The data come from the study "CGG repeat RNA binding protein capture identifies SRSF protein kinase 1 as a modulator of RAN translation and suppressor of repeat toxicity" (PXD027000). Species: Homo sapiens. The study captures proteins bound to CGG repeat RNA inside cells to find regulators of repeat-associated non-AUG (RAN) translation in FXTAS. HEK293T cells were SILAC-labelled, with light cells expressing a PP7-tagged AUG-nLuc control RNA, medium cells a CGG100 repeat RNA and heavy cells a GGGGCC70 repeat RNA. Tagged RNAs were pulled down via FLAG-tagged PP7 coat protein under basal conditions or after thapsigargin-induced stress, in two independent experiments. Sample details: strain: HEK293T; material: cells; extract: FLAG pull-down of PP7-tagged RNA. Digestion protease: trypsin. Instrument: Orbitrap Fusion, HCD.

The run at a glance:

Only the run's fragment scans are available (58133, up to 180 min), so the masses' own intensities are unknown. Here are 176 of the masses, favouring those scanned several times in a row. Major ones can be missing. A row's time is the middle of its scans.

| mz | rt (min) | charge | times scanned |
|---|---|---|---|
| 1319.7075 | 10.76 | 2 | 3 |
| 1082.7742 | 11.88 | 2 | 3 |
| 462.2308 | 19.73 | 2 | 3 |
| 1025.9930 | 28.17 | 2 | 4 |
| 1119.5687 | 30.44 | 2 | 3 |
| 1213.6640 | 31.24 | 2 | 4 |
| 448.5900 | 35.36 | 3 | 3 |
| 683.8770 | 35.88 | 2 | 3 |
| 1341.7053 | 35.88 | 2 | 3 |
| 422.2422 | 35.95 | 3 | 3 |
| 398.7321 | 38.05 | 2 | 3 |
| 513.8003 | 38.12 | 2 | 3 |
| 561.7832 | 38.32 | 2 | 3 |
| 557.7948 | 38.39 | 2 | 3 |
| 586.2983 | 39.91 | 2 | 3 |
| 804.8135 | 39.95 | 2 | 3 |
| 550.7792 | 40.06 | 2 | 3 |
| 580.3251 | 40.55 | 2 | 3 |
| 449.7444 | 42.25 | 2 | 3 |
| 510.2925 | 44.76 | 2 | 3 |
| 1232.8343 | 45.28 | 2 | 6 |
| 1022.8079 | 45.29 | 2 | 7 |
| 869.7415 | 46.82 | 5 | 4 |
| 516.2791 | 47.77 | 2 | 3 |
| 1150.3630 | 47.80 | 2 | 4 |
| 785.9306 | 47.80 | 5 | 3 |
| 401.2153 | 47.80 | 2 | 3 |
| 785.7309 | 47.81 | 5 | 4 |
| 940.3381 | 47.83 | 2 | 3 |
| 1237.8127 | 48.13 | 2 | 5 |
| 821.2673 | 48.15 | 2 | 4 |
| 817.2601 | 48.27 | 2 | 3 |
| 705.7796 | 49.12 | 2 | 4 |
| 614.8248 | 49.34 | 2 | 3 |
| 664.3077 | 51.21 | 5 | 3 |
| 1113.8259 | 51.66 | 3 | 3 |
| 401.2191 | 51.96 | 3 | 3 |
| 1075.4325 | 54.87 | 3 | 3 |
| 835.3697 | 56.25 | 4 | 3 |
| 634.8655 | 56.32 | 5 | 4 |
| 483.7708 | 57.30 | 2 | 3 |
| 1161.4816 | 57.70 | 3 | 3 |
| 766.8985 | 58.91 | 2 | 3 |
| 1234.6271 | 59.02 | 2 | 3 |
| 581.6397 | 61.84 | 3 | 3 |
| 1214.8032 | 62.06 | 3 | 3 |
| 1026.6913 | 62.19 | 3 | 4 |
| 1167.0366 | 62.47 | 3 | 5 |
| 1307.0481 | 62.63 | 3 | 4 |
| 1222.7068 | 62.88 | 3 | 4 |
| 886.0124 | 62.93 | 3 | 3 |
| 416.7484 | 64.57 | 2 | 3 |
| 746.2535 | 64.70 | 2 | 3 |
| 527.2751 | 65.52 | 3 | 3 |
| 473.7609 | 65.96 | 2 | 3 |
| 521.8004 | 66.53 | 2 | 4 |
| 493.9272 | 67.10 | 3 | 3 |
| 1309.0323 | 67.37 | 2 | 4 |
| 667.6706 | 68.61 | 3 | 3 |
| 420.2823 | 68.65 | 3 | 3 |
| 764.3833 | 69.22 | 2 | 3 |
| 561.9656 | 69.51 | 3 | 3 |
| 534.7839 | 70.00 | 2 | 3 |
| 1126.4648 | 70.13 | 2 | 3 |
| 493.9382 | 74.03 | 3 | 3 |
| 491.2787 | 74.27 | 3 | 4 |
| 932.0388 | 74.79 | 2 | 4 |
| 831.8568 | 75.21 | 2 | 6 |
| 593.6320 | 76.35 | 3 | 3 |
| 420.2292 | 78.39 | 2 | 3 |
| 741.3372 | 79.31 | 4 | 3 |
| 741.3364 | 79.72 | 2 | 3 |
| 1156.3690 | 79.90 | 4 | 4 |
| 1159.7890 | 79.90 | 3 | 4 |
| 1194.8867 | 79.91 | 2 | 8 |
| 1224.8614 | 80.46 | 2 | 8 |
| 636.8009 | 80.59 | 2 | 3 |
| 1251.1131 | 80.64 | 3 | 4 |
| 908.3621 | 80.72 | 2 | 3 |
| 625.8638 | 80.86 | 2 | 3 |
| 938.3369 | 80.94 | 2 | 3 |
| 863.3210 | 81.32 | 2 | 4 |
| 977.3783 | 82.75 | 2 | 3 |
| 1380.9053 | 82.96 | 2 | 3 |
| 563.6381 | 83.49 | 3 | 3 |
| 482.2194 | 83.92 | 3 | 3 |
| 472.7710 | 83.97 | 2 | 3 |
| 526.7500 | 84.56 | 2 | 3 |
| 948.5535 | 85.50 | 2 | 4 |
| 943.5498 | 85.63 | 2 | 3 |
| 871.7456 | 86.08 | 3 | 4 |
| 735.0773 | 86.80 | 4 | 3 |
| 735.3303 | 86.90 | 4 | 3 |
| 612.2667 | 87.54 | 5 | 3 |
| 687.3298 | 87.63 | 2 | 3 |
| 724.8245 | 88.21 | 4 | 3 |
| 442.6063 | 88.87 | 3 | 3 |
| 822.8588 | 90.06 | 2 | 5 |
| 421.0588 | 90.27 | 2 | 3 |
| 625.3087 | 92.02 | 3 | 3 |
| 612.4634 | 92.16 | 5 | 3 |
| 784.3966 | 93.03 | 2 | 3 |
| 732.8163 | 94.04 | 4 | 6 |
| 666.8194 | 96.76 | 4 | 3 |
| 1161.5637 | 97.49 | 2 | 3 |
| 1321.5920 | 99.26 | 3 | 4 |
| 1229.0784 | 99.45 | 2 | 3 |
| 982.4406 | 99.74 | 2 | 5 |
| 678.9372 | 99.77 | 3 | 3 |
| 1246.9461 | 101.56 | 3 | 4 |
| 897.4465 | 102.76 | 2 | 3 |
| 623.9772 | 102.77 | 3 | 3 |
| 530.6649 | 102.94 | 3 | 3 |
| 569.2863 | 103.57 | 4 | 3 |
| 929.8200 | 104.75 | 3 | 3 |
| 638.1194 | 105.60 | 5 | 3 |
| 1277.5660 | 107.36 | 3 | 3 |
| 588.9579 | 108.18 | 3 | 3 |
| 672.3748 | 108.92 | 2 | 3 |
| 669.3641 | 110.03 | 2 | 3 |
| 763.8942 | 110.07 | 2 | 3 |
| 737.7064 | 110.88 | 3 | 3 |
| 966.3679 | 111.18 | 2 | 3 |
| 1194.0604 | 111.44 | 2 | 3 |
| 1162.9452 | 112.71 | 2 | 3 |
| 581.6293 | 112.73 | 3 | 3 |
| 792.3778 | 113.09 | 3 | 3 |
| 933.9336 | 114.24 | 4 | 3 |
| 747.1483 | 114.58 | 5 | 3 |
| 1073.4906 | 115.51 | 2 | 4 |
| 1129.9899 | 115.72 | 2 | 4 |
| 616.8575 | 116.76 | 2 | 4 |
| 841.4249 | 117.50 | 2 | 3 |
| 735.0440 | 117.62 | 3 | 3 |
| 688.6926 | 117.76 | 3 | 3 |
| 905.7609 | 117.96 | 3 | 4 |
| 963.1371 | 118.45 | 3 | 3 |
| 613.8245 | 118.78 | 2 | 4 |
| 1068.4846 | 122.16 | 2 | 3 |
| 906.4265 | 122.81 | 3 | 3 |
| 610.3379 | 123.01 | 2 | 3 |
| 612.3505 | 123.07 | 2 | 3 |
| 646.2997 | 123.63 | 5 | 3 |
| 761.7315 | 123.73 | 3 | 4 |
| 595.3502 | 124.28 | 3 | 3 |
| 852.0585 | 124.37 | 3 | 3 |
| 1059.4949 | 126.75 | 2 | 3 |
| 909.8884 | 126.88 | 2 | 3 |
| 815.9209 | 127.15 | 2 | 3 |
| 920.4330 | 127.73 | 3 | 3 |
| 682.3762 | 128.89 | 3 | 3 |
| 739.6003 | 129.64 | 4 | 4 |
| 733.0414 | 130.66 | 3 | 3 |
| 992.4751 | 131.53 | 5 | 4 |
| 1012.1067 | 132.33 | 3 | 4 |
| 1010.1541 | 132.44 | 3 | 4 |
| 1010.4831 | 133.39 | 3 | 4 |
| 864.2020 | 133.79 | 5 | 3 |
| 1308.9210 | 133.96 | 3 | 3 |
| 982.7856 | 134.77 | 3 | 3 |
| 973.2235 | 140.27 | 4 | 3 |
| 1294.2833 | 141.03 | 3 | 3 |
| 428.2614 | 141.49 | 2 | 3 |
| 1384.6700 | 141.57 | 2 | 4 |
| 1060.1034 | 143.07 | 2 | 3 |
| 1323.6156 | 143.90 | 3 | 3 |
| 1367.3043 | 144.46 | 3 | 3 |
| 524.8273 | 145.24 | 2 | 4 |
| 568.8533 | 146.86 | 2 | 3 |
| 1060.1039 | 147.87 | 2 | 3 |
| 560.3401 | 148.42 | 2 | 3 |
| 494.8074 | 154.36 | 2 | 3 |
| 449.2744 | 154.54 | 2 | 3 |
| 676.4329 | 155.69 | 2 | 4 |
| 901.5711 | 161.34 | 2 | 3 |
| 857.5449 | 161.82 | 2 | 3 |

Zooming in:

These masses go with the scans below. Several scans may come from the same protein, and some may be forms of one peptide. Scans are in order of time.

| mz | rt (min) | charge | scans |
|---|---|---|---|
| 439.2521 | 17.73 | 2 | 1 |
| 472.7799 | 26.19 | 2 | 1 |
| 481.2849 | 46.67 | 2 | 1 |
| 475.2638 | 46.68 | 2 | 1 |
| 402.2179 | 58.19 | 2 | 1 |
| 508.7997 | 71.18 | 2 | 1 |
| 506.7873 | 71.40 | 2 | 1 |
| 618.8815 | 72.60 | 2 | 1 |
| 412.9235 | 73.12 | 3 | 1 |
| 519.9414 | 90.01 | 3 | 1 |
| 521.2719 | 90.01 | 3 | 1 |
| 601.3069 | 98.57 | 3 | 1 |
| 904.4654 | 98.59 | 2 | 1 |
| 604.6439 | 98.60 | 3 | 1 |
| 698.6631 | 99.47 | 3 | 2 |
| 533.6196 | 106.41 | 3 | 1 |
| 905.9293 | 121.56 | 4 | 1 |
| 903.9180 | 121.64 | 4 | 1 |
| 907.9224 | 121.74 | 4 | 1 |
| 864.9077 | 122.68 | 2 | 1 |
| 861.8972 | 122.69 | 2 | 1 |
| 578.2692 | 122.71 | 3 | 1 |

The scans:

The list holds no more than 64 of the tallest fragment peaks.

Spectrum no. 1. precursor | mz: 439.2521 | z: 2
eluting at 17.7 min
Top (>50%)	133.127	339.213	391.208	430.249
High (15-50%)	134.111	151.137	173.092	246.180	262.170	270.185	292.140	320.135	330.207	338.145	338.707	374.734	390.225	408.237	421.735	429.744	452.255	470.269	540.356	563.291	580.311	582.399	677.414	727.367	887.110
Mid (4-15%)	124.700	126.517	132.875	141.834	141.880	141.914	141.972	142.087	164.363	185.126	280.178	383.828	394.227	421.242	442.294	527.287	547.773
Fragment matches: 430.249 (p-H2O²⁺), 339.213 (y5²⁺), 133.127 (y1-H2O), 391.208 (y3-NH3), 540.356 (y4), 677.414 (y5), 320.135 (b3-H2O), 173.092 (a2), 452.255 (b4-H2O), 408.237 (y3), 270.185 (int. HK[Label:2H(4)]), 151.137 (y1), 374.734 (y6²⁺), 580.311 (b5-H2O), 727.367 (b6), 390.225 (y3-H2O), 330.207 (y5-H2O²⁺), 134.111 (y1-NH3), 262.170 (y2-H2O), 338.145 (b3), 470.269 (b4), 280.178 (y2), 527.287 (int. HK[Label:2H(4)]QE)
Best hit: EAHK[Label:2H(4)]QEK[Label:2H(4)], 99%
Protein: Translation machinery-associated protein 16 (TMA16, Q96EY4)

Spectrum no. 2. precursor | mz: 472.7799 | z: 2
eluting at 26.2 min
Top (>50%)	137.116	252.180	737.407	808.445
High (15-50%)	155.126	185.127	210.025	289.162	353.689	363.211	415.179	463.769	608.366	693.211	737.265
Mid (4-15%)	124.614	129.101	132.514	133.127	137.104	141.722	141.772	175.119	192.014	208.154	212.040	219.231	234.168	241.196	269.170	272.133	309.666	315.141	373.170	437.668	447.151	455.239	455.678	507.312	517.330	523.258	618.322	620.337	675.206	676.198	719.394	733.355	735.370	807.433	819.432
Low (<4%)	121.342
Fragment matches: 808.445 (y6), 737.407 (y5), 608.366 (y4), 185.127 (y1), 719.394 (y5-H2O), 507.312 (y3), 208.154 (b2)
Best hit: K[Label:13C(6)15N(2)]AETWK[Label:13C(6)15N(2)]R[Label:13C(6)15N(4)], 99%
Protein: Serine/threonine-protein kinase 38 (STK38, Q15208)

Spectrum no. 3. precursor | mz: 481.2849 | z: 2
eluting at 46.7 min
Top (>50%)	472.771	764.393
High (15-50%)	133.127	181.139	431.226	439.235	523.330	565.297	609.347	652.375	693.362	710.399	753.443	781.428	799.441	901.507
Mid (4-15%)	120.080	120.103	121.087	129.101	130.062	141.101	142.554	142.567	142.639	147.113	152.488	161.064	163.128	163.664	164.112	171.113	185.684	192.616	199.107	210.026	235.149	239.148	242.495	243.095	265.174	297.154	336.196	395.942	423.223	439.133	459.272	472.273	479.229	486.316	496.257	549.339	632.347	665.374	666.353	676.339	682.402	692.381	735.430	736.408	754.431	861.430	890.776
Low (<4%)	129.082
Fragment matches: 472.771 (p-NH3²⁺), 764.393 (b7-NH3), 799.441 (y7), 181.139 (y1), 693.362 (b6-NH3), 710.399 (b6), 523.330 (y5), 781.428 (b7), 652.375 (y6), 609.347 (b5), 439.235 (b3), 692.381 (b6-H2O), 171.113 (int. GL), 163.128 (y1-H2O), 164.112 (y1-NH3), 472.273 (p-H2O²⁺), 235.149 (y2-NH3), 496.257 (b4), 120.080 (F immonium), 336.196 (y3-NH3), 682.402 (a6), 479.229 (b4-NH3)
Best hit: R[Label:13C(6)]FEGLTAR[Label:13C(6)], 99%
Protein: Serine/threonine-protein kinase 38 (STK38, Q15208)

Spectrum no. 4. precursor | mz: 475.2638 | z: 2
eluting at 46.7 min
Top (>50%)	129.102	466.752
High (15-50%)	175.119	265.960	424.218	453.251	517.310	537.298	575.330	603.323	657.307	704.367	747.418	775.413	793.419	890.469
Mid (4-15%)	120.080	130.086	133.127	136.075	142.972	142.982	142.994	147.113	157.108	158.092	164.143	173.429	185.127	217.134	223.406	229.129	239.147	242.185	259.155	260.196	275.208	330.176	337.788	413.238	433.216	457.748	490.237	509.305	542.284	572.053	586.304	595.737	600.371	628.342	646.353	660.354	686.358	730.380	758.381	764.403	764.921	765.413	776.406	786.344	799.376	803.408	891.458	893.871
Fragment matches: 466.752 (p-NH3²⁺), 793.419 (y7), 175.119 (y1), 603.323 (b5), 704.367 (b6), 517.310 (y5), 747.418 (a7), 775.413 (b7), 575.330 (a5), 646.353 (y6), 158.092 (y1-NH3), 433.216 (b3), 776.406 (y7-NH3), 259.155 (y5²⁺), 686.358 (b6-H2O), 157.108 (y1-H2O), 490.237 (b4), 120.080 (F immonium), 758.381 (b7-NH3), 586.304 (b5-NH3), 330.176 (y3-NH3), 229.129 (y2-NH3), 628.342 (y6-H2O)
Best hit: RFEGLTAR, 99%
Protein: Serine/threonine-protein kinase 38 (STK38, Q15208)

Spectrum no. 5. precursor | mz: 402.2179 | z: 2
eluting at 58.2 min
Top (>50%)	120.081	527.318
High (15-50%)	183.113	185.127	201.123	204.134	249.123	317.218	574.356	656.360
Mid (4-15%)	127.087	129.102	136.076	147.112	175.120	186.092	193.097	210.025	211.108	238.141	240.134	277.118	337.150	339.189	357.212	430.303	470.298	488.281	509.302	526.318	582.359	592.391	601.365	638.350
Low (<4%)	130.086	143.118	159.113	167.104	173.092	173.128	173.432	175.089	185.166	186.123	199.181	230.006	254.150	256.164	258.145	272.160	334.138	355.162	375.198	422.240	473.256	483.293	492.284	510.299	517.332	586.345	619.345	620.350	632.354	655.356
Fragment matches: 120.081 (F immonium), 527.318 (y5), 656.360 (y6), 249.123 (a2), 185.127 (y1), 357.212 (y3), 638.350 (y6-H2O), 277.118 (b2), 509.302 (y5-H2O), 470.298 (y4), 272.160 (int. GLT), 256.164 (y2), 254.150 (int. GLT-H2O), 334.138 (b3), 173.092 (int. TA)
Best hit: FEGLTAR[Label:13C(6)15N(4)], 99%
Protein: Serine/threonine-protein kinase 38 (STK38, Q15208)

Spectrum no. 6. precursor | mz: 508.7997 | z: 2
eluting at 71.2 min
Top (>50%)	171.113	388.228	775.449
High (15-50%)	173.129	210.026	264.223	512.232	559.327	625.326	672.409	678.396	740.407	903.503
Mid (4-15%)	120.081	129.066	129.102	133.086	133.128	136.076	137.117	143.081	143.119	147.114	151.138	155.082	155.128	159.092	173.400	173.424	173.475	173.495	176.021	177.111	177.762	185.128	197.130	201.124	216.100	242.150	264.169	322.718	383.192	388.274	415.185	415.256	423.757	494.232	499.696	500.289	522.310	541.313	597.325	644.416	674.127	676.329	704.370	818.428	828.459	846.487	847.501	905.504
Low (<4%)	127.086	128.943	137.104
Fragment matches: 775.449 (y7), 388.228 (y7²⁺), 171.113 (b2), 903.503 (y9), 678.396 (y6), 512.232 (int. PGVEE), 264.223 (y2), 242.150 (b3), 383.192 (int. PGVE), 846.487 (y8), 151.138 (y1), 143.119 (a2), 522.310 (y4), 133.128 (y1-H2O), 415.185 (int. GVEE), 500.289 (p-NH3²⁺), 155.082 (int. PG), 129.066 (int. GA), 127.086 (int. PG-CO)
Best hit: IGAPGVEEIK[Label:2H(4)], 99%
Protein: Serine/threonine-protein kinase 38 (STK38, Q15208)

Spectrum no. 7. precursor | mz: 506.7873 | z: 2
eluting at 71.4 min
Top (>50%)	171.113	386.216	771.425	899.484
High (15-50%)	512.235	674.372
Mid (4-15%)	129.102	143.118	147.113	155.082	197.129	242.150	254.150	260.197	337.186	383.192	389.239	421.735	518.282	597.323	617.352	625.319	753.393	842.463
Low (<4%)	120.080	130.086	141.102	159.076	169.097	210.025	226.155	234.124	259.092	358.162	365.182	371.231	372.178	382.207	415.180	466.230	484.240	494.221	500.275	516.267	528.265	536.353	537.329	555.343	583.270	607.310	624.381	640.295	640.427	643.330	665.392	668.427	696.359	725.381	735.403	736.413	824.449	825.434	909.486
Relative to scan 6, this peptide measures about 4.02 Da lighter. The peaks in common include that scan's b2 and b3. Shifted by that mass: that scan's y1 to 147.113, y2 to 260.197, y4 to 518.282, y6 to 674.372, y7 to 771.425.
Fragment matches: 771.425 (y7), 386.216 (y7²⁺), 899.484 (y9), 171.113 (b2), 674.372 (y6), 512.235 (int. PGVEE), 242.150 (b3), 260.197 (y2), 625.319 (int. PGVEEI), 842.463 (y8), 518.282 (y4), 383.192 (int. PGVE), 617.352 (y5), 143.118 (a2), 147.113 (y1), 254.150 (int. PGV), 389.239 (y3), 421.735 (y8²⁺), 155.082 (int. PG), 129.102 (y1-H2O), 371.231 (y3-H2O), 415.180 (int. GVEE), 130.086 (y1-NH3), 500.275 (y4-H2O), 825.434 (y8-NH3), 141.102 (int. AP-CO), 372.178 (int. EEI), 259.092 (int. EE), 169.097 (int. AP), 358.162 (int. VEE), 824.449 (y8-H2O)
Best hit: IGAPGVEEIK, 99%
Protein: Serine/threonine-protein kinase 38 (STK38, Q15208)

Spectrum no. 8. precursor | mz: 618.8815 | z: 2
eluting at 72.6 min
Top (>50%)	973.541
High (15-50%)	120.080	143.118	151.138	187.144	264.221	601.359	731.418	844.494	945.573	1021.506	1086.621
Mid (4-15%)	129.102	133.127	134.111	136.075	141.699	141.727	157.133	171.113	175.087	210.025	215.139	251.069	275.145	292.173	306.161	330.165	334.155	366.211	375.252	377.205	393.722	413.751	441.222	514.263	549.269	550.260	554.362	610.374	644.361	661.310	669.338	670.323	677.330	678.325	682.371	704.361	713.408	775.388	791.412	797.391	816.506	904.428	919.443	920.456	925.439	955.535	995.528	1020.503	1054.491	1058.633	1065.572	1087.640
Fragment matches: 973.541 (b9), 264.221 (y2), 731.418 (b7), 844.494 (b8), 945.573 (y9), 151.138 (y1), 1086.621 (b10), 133.127 (y1-H2O), 816.506 (a8), 554.362 (y10²⁺), 134.111 (y1-NH3), 275.145 (b2-NH3), 1058.633 (a10), 713.408 (b7-H2O), 955.535 (b9-H2O), 610.374 (p-NH3²⁺), 292.173 (b2), 366.211 (b7²⁺), 375.252 (y3-H2O), 514.263 (b5-NH3), 413.751 (b8-H2O²⁺), 330.165 (int. SIE)
Best hit: ER[Label:13C(6)]PAAISIEIK[Label:2H(4)], 99%
Protein: Serine/threonine-protein kinase 38 (STK38, Q15208)

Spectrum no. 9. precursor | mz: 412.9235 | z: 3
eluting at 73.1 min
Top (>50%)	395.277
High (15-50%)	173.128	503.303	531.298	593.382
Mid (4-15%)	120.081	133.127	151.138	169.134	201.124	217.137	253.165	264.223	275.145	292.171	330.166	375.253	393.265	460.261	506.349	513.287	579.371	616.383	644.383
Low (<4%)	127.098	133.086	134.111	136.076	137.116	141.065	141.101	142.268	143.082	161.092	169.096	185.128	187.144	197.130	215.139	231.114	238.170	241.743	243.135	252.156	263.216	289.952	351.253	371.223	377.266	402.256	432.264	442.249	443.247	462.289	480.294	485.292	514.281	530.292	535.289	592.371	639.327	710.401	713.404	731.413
Same neutral mass as scan 8, at another charge. Shared peaks include scan 8's b2, b7, y1 and y2.
Fragment matches: 531.298 (b5), 503.303 (a5), 593.382 (y5), 460.261 (b4), 330.166 (int. SIE), 264.223 (y2), 151.138 (y1), 375.253 (y3-H2O), 393.265 (y3), 616.383 (a6), 133.127 (y1-H2O), 644.383 (b6), 506.349 (y4), 292.171 (b2), 513.287 (b5-H2O), 275.145 (b2-NH3), 432.264 (a4), 134.111 (y1-NH3), 443.247 (int. ISIE), 402.256 (int. R[Label:13C(6)]PAA), 442.249 (b4-H2O), 731.413 (b7), 713.404 (b7-H2O)
Best hit: ER[Label:13C(6)]PAAISIEIK[Label:2H(4)], 99%
Protein: Serine/threonine-protein kinase 38 (STK38, Q15208)

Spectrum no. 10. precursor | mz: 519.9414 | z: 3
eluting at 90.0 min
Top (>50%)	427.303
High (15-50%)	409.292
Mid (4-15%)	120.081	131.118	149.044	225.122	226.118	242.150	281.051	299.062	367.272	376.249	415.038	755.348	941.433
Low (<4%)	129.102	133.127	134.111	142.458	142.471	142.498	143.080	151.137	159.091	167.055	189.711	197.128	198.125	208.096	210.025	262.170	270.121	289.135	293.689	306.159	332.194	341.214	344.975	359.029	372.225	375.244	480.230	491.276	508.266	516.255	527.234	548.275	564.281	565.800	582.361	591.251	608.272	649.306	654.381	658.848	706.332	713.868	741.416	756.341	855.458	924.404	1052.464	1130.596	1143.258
Fragment matches: 376.249 (y3), 242.150 (b2), 120.081 (F immonium), 225.122 (b2-NH3), 159.091 (W immonium), 151.137 (y1), 565.800 (y9²⁺), 134.111 (y1-NH3), 262.170 (y2-NH3), 855.458 (y7), 1130.596 (y9), 133.127 (y1-H2O), 741.416 (y6), 658.848 (y10²⁺), 713.868 (y11-H2O²⁺), 491.276 (y4)
Best hit: LQWFQNHLDPQK[Label:2H(4)], 99%
Protein: Translation machinery-associated protein 16 (TMA16, Q96EY4)

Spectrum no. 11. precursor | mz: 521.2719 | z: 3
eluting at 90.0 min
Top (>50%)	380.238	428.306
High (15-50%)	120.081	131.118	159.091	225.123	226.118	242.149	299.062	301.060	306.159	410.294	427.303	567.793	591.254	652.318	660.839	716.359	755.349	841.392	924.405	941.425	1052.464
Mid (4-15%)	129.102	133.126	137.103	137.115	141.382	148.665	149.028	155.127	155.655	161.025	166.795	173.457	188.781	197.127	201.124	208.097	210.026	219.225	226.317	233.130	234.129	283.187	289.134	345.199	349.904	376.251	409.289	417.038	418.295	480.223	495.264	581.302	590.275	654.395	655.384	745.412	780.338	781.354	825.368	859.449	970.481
Compared with scan 10, this peptide measures about 3.99 Da heavier. Shared peaks include that scan's b2. Moved by the same mass: scan 10's y1 to 155.127, y3 to 380.238, y4 to 495.264, y6 to 745.412, y7 to 859.449.
Fragment matches: 380.238 (y3), 242.149 (b2), 120.081 (F immonium), 159.091 (W immonium), 225.123 (b2-NH3), 652.318 (y10-NH3²⁺), 567.793 (y9²⁺), 155.127 (y1), 137.115 (y1-H2O), 970.481 (y8-NH3), 859.449 (y7), 745.412 (y6), 495.264 (y4), 590.275 (int. QWFQ), 480.223 (int. NHLD), 283.187 (y2)
Best hit: LQWFQNHLDPQK[Label:13C(6)15N(2)], 99%
Protein: Translation machinery-associated protein 16 (TMA16, Q96EY4)

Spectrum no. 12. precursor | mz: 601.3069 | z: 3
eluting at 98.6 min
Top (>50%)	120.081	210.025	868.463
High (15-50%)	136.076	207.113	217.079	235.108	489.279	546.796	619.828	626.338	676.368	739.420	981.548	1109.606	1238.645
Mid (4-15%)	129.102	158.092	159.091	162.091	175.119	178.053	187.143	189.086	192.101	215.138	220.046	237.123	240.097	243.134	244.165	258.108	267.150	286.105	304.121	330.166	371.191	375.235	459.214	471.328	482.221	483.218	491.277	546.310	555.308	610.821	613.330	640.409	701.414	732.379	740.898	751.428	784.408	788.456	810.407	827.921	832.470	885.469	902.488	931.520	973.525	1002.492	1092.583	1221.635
Fragment matches: 120.081 (F immonium), 868.463 (y7), 626.338 (y5), 981.548 (y8), 207.113 (a2), 739.420 (y6), 1109.606 (y9), 489.279 (y4), 546.796 (y9-NH3²⁺), 676.368 (y11²⁺), 619.828 (y10²⁺), 1238.645 (y10), 235.108 (b2), 784.408 (y13²⁺), 827.921 (y14²⁺), 371.191 (int. LEQ), 610.821 (y10-H2O²⁺), 243.134 (int. EL), 555.308 (y9²⁺), 215.138 (int. EL-CO), 330.166 (int. SEL), 175.119 (y1), 258.108 (int. EQ), 1092.583 (y9-NH3), 158.092 (y1-NH3), 240.097 (int. EQ-H2O), 491.277 (y8²⁺), 740.898 (y12²⁺), 375.235 (y3), 732.379 (y12-NH3²⁺)
Best hit: FSSELEQIELHNSIR, 99%
Protein: Translation machinery-associated protein 16 (TMA16, Q96EY4)

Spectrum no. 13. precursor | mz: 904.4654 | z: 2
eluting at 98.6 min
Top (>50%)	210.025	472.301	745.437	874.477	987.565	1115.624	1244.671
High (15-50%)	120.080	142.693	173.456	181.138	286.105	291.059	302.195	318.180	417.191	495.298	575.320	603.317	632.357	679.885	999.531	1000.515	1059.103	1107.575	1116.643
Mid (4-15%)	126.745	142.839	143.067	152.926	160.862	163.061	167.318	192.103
Against scan 12, the neutral mass is about 6.02 Da heavier. Moved by the same mass: scan 12's y1 to 181.138, y4 to 495.298, y5 to 632.357, y6 to 745.437, y7 to 874.477.
Fragment matches: 874.477 (y7), 1244.671 (y10), 1115.624 (y9), 987.565 (y8), 745.437 (y6), 632.357 (y5), 495.298 (y4), 120.080 (F immonium), 181.138 (y1)
Best hit: FSSELEQIELHNSIR[Label:13C(6)], 99%
Protein: Translation machinery-associated protein 16 (TMA16, Q96EY4)

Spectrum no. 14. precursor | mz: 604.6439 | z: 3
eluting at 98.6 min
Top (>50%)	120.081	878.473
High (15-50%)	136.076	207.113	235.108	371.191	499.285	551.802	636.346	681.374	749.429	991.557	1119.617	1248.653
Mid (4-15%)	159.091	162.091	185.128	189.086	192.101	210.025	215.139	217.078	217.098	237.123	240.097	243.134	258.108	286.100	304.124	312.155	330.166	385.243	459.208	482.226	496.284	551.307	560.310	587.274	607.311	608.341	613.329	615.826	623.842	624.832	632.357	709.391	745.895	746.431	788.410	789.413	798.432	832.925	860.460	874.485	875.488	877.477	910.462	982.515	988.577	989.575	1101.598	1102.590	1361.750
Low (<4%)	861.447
Compared with scan 12, the neutral mass is about 10.01 Da heavier. Recurring here: scan 12's b2. Shifted by that mass: that scan's y1 to 185.128, y3 to 385.243, y4 to 499.285, y5 to 636.346, y6 to 749.429.
Fragment matches: 120.081 (F immonium), 878.473 (y7), 207.113 (a2), 636.346 (y5), 991.557 (y8), 749.429 (y6), 1119.617 (y9), 499.285 (y4), 551.802 (y9-NH3²⁺), 1248.653 (y10), 681.374 (y11²⁺), 371.191 (int. LEQ), 235.108 (b2), 789.413 (y13²⁺), 243.134 (int. EL), 624.832 (y10²⁺), 615.826 (y10-H2O²⁺), 258.108 (int. EQ), 330.166 (int. SEL), 215.139 (int. EL-CO), 832.925 (y14²⁺), 551.307 (y9-H2O²⁺), 385.243 (y3), 496.284 (y8²⁺), 185.128 (y1), 560.310 (y9²⁺), 217.098 (b2-H2O), 240.097 (int. EQ-H2O), 1102.590 (y9-NH3), 860.460 (y7-H2O), 459.208 (int. SELE), 1361.750 (y11), 312.155 (int. SEL-H2O), 1101.598 (y9-H2O), 745.895 (y12²⁺), 861.447 (y7-NH3)
Best hit: FSSELEQIELHNSIR[Label:13C(6)15N(4)], 99%
Protein: Translation machinery-associated protein 16 (TMA16, Q96EY4)

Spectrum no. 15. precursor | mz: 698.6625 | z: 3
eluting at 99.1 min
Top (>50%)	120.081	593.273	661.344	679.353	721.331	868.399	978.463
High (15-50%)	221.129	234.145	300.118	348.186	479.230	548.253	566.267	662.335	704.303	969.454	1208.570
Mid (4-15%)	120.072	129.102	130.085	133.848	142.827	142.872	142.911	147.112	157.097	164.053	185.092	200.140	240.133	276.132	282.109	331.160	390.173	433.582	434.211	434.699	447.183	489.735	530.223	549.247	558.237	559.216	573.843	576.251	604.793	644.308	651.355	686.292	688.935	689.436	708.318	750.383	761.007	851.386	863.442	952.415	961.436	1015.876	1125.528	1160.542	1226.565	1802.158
Fragment matches: 120.081 (F immonium), 679.353 (b6), 978.463 (b9), 868.399 (y7), 721.331 (y6), 593.273 (y5), 661.344 (b6-H2O), 704.303 (y6-NH3), 479.230 (b4), 969.454 (y8), 566.267 (b5), 348.186 (y3), 300.118 (int. PSD), 662.335 (b6-NH3), 1208.570 (b11-H2O), 548.253 (b5-H2O), 234.145 (y2), 576.251 (y5-NH3), 1125.528 (b10), 851.386 (y7-NH3), 961.436 (b9-NH3), 952.415 (y8-NH3), 200.140 (a2), 1226.565 (b11), 282.109 (int. PSD-H2O), 549.247 (b5-NH3), 651.355 (a6), 129.102 (y1-H2O), 434.699 (y7²⁺), 331.160 (y3-NH3), 863.442 (b8), 489.735 (b9²⁺), 147.112 (y1), 276.132 (int. FQ), 157.097 (int. PS-CO), 130.085 (y1-NH3), 708.318 (y12²⁺), 604.793 (b11-H2O²⁺), 185.092 (int. PS)
Best hit: NLNHSLPSDFTFQNMNSK, 99%
Protein: Serine/threonine-protein kinase 38 (STK38, Q15208)

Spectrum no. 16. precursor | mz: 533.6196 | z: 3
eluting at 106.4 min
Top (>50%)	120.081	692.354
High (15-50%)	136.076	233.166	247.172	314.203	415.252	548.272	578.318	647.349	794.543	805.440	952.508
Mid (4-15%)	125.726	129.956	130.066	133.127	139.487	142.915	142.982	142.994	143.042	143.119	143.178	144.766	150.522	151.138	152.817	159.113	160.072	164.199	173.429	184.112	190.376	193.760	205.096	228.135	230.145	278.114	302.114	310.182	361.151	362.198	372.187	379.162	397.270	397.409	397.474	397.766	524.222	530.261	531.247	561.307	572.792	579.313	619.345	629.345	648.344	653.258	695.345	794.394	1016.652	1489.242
Fragment matches: 120.081 (F immonium), 692.354 (y5), 805.440 (y6), 647.349 (b5), 952.508 (y7), 548.272 (b4), 415.252 (y3), 314.203 (y2), 578.318 (y4), 136.076 (Y immonium), 247.172 (b2), 362.198 (b3), 133.127 (y1-H2O), 302.114 (int. DW), 361.151 (int. NYT-H2O), 379.162 (int. NYT), 228.135 (int. IN), 531.247 (b4-NH3), 629.345 (b5-H2O), 278.114 (int. NY), 230.145 (b2-NH3), 530.261 (b4-H2O), 151.138 (y1)
Best hit: NK[Label:2H(4)]DWVFINYTYK[Label:2H(4)], 99%
Protein: Serine/threonine-protein kinase 38 (STK38, Q15208)

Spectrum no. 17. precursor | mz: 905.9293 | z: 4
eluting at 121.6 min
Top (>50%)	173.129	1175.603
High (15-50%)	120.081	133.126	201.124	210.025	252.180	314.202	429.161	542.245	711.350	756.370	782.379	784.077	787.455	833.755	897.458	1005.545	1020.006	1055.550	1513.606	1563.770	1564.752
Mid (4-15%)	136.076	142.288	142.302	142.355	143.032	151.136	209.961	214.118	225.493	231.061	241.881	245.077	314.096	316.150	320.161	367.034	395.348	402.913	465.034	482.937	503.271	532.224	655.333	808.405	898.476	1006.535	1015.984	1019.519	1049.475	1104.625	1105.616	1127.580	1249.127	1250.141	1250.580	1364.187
Fragment matches: 173.129 (a2), 1175.603 (y21²⁺), 784.077 (y21³⁺), 314.202 (y2), 429.161 (int. PESD), 756.370 (y6), 782.379 (y14²⁺), 1563.770 (y14), 542.245 (int. PESDI), 120.081 (F immonium), 133.126 (y1-H2O), 201.124 (b2), 1249.127 (y22²⁺), 655.333 (int. PESDIL), 532.224 (b5), 316.150 (b3), 136.076 (Y immonium), 151.136 (y1)
Best hit: SIDDTSNFDEFPESDILK[Label:2H(4)]PTVATSNHPETDYK[Label:2H(4)], 90%
Protein: Serine/threonine-protein kinase 38 (STK38, Q15208)

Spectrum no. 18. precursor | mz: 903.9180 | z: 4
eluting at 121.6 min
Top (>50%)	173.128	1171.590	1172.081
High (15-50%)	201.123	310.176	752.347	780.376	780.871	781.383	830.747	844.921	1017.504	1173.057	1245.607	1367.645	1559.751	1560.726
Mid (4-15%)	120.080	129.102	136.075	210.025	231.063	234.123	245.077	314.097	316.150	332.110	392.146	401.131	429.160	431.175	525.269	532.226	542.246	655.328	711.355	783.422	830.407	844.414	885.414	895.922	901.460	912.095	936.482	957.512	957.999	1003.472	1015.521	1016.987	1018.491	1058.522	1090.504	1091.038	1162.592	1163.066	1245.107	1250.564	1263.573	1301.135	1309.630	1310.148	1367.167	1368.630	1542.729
Against scan 17, this peptide measures about 8.05 Da lighter. Shared peaks include that scan's b2, b3 and b5. Moved by the same mass, divided by the ion's charge: scan 17's y21²⁺ to 1171.590, y21³⁺ to 781.383, y22²⁺ to 1245.107.
Fragment matches: 173.128 (a2), 1171.590 (y21²⁺), 310.176 (y2), 752.347 (y6), 781.383 (y21³⁺), 1245.607 (y22²⁺ 13C), 780.376 (y14²⁺), 1559.751 (y14), 830.747 (y22³⁺ 13C), 844.921 (y15²⁺ 13C), 201.123 (b2), 429.160 (int. PESD), 129.102 (y1-H2O), 120.080 (F immonium), 542.246 (int. PESDI), 844.414 (y15²⁺), 1245.107 (y22²⁺), 431.175 (b4), 332.110 (int. DDT), 316.150 (b3), 655.328 (int. PESDIL), 245.077 (int. DE), 830.407 (y22³⁺), 1309.630 (y23²⁺), 392.146 (int. FDE), 532.226 (b5), 314.097 (int. DDT-H2O), 1301.135 (y23-NH3²⁺), 1367.167 (y24²⁺), 1162.592 (y21-H2O²⁺), 1058.522 (y19²⁺), 136.075 (Y immonium), 1542.729 (y14-NH3), 1163.066 (y21-NH3²⁺), 957.512 (y17²⁺)
Best hit: SIDDTSNFDEFPESDILKPTVATSNHPETDYK, 90%
Protein: Serine/threonine-protein kinase 38 (STK38, Q15208)

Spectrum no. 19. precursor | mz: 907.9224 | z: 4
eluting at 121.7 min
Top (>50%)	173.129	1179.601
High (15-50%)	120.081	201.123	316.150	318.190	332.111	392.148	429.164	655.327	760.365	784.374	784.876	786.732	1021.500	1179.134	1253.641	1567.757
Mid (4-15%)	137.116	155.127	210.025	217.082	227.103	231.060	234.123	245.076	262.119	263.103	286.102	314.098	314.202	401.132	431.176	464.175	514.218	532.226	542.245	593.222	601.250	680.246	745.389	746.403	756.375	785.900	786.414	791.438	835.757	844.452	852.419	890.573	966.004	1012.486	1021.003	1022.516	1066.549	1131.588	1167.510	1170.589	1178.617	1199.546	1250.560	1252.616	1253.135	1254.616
Compared with scan 18, this peptide measures about 16.02 Da heavier. The peaks in common include that scan's b2, b3, b4 and b5. Moved by the same mass, divided by the ion's charge: scan 18's y19²⁺ to 1066.549, y21²⁺ to 1179.601, y21³⁺ to 786.732, y22²⁺ to 1253.135, y22³⁺ to 835.757.
Fragment matches: 173.129 (a2), 1179.601 (y21²⁺), 318.190 (y2), 760.365 (y6), 784.876 (y14²⁺ 13C), 786.732 (y21³⁺), 1567.757 (y14), 201.123 (b2), 1253.641 (y22²⁺ 13C), 429.164 (int. PESD), 316.150 (b3), 392.148 (int. FDE), 784.374 (y14²⁺), 120.081 (F immonium), 332.111 (int. DDT), 655.327 (int. PESDIL), 137.116 (y1-H2O), 542.245 (int. PESDI), 245.076 (int. DE), 532.226 (b5), 1253.135 (y22²⁺), 263.103 (int. FD), 217.082 (int. DT), 835.757 (y22³⁺), 155.127 (y1), 227.103 (int. PE), 314.098 (int. DDT-H2O), 431.176 (b4), 464.175 (int. SNFD), 514.218 (b5-H2O), 234.123 (int. NF-CO), 1199.546 (y10), 1066.549 (y19²⁺), 1170.589 (y21-H2O²⁺), 262.119 (int. NF), 601.250 (b6-H2O), 231.060 (int. DD)
Best hit: SIDDTSNFDEFPESDILK[Label:13C(6)15N(2)]PTVATSNHPETDYK[Label:13C(6)15N(2)], 90%
Protein: Serine/threonine-protein kinase 38 (STK38, Q15208)

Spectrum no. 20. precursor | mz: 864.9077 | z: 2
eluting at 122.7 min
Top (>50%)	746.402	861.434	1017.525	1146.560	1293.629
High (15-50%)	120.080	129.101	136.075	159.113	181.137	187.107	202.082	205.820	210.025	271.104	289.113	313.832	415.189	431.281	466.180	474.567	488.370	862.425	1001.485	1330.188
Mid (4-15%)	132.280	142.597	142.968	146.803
Fragment matches: 1017.525 (y8), 1146.560 (y9), 746.402 (y5), 1293.629 (y10), 861.434 (y6), 431.281 (y3), 271.104 (b3-H2O), 202.082 (b2), 120.080 (F immonium), 289.113 (b3), 181.137 (y1)
Best hit: SNSFFEGVDWEHIR[Label:13C(6)], 99%
Protein: Serine/threonine-protein kinase 38 (STK38, Q15208)

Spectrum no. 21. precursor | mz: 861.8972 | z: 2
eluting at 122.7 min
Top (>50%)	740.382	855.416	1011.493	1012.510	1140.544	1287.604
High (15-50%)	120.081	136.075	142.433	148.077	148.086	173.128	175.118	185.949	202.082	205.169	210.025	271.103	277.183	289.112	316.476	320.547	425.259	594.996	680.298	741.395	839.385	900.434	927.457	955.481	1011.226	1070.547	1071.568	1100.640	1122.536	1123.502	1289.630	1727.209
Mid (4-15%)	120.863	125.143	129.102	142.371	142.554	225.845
Against scan 20, this peptide measures about 6.02 Da lighter. Shared peaks include that scan's b2 and b3. Moved by the same mass: that scan's y1 to 175.118, y3 to 425.259, y5 to 740.382, y6 to 855.416, y8 to 1011.493.
Fragment matches: 1011.493 (y8), 1140.544 (y9), 1287.604 (y10), 855.416 (y6), 740.382 (y5), 271.103 (b3-H2O), 289.112 (b3), 202.082 (b2), 175.118 (y1), 1122.536 (y9-H2O), 120.081 (F immonium), 425.259 (y3), 1123.502 (y9-NH3)
Best hit: SNSFFEGVDWEHIR, 99%
Protein: Serine/threonine-protein kinase 38 (STK38, Q15208)

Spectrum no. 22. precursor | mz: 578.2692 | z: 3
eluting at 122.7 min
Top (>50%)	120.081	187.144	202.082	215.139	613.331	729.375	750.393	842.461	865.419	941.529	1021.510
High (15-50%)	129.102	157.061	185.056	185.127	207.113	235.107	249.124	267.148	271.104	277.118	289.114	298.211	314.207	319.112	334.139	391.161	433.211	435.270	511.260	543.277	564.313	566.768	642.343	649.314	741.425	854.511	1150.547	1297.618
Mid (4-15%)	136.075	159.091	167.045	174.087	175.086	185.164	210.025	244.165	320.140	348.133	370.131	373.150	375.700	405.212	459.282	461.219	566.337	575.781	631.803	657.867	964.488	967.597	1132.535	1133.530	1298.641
Against scan 21, the neutral mass is about 10.01 Da heavier. Shared peaks include scan 21's b2 and b3. Moved by the same mass: scan 21's y1 to 185.127, y3 to 435.270, y5 to 750.393, y6 to 865.419, y8 to 1021.510.
Fragment matches: 865.419 (y6), 1021.510 (y8), 750.393 (y5), 120.081 (F immonium), 202.082 (b2), 435.270 (y3), 207.113 (int. SF-CO), 564.313 (y4), 1150.547 (y9), 249.124 (int. FE-CO), 511.260 (y8²⁺), 277.118 (int. FE), 185.127 (y1), 334.139 (int. FEG), 649.314 (y10²⁺), 271.104 (b3-H2O), 298.211 (y2), 433.211 (y6²⁺), 185.056 (b2-NH3), 289.114 (b3), 1297.618 (y10), 235.107 (int. SF), 964.488 (y7), 159.091 (W immonium), 575.781 (y9²⁺), 1133.530 (y9-NH3), 174.087 (a2), 375.700 (y5²⁺), 1132.535 (y9-H2O)
Best hit: SNSFFEGVDWEHIR[Label:13C(6)15N(4)], 99%
Protein: Serine/threonine-protein kinase 38 (STK38, Q15208)

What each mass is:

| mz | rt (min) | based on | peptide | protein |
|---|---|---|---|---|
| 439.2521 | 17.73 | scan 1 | EAHK[Label:2H(4)]QEK[Label:2H(4)] | TMA16 |
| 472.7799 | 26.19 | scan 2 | K[Label:13C(6)15N(2)]AETWK[Label:13C(6)15N(2)]R[Label:13C(6)15N(4)] | STK38 |
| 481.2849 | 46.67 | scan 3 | R[Label:13C(6)]FEGLTAR[Label:13C(6)] | STK38 |
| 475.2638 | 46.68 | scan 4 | RFEGLTAR | STK38 |
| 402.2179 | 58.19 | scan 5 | FEGLTAR[Label:13C(6)15N(4)] | STK38 |
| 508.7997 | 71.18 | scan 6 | IGAPGVEEIK[Label:2H(4)] | STK38 |
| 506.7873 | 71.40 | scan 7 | IGAPGVEEIK | STK38 |
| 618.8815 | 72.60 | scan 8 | ER[Label:13C(6)]PAAISIEIK[Label:2H(4)] | STK38 |
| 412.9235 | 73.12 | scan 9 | ER[Label:13C(6)]PAAISIEIK[Label:2H(4)] | STK38 |
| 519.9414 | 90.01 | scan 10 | LQWFQNHLDPQK[Label:2H(4)] | TMA16 |
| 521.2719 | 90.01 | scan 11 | LQWFQNHLDPQK[Label:13C(6)15N(2)] | TMA16 |
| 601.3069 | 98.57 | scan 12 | FSSELEQIELHNSIR | TMA16 |
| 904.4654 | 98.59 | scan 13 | FSSELEQIELHNSIR[Label:13C(6)] | TMA16 |
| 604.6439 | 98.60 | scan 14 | FSSELEQIELHNSIR[Label:13C(6)15N(4)] | TMA16 |
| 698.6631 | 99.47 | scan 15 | NLNHSLPSDFTFQNMNSK | STK38 |
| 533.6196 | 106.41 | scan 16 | NK[Label:2H(4)]DWVFINYTYK[Label:2H(4)] | STK38 |
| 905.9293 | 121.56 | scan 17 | SIDDTSNFDEFPESDILK[Label:2H(4)]PTVATSNHPETDYK[Label:2H(4)] | STK38 |
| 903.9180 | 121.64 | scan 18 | SIDDTSNFDEFPESDILKPTVATSNHPETDYK | STK38 |
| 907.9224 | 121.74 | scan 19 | SIDDTSNFDEFPESDILK[Label:13C(6)15N(2)]PTVATSNHPETDYK[Label:13C(6)15N(2)] | STK38 |
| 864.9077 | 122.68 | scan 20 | SNSFFEGVDWEHIR[Label:13C(6)] | STK38 |
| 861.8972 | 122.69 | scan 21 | SNSFFEGVDWEHIR | STK38 |
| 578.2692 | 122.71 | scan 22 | SNSFFEGVDWEHIR[Label:13C(6)15N(4)] | STK38 |

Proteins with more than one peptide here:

- Scans 1, 10, 11, 12, 13 and 14: 3 peptides of Translation machinery-associated protein 16 (TMA16, Q96EY4). These scans cover residues 30-36, 55-66 and 85-99 of its 203 residues.
- Scans 2, 3, 4, 5, 6, 7, 8, 9, 15, 16, 17, 18, 19, 20, 21 and 22: 9 peptides of Serine/threonine-protein kinase 38 (STK38, Q15208). These scans cover residues 248-265, 267-273 and 368-454 of its 465 residues.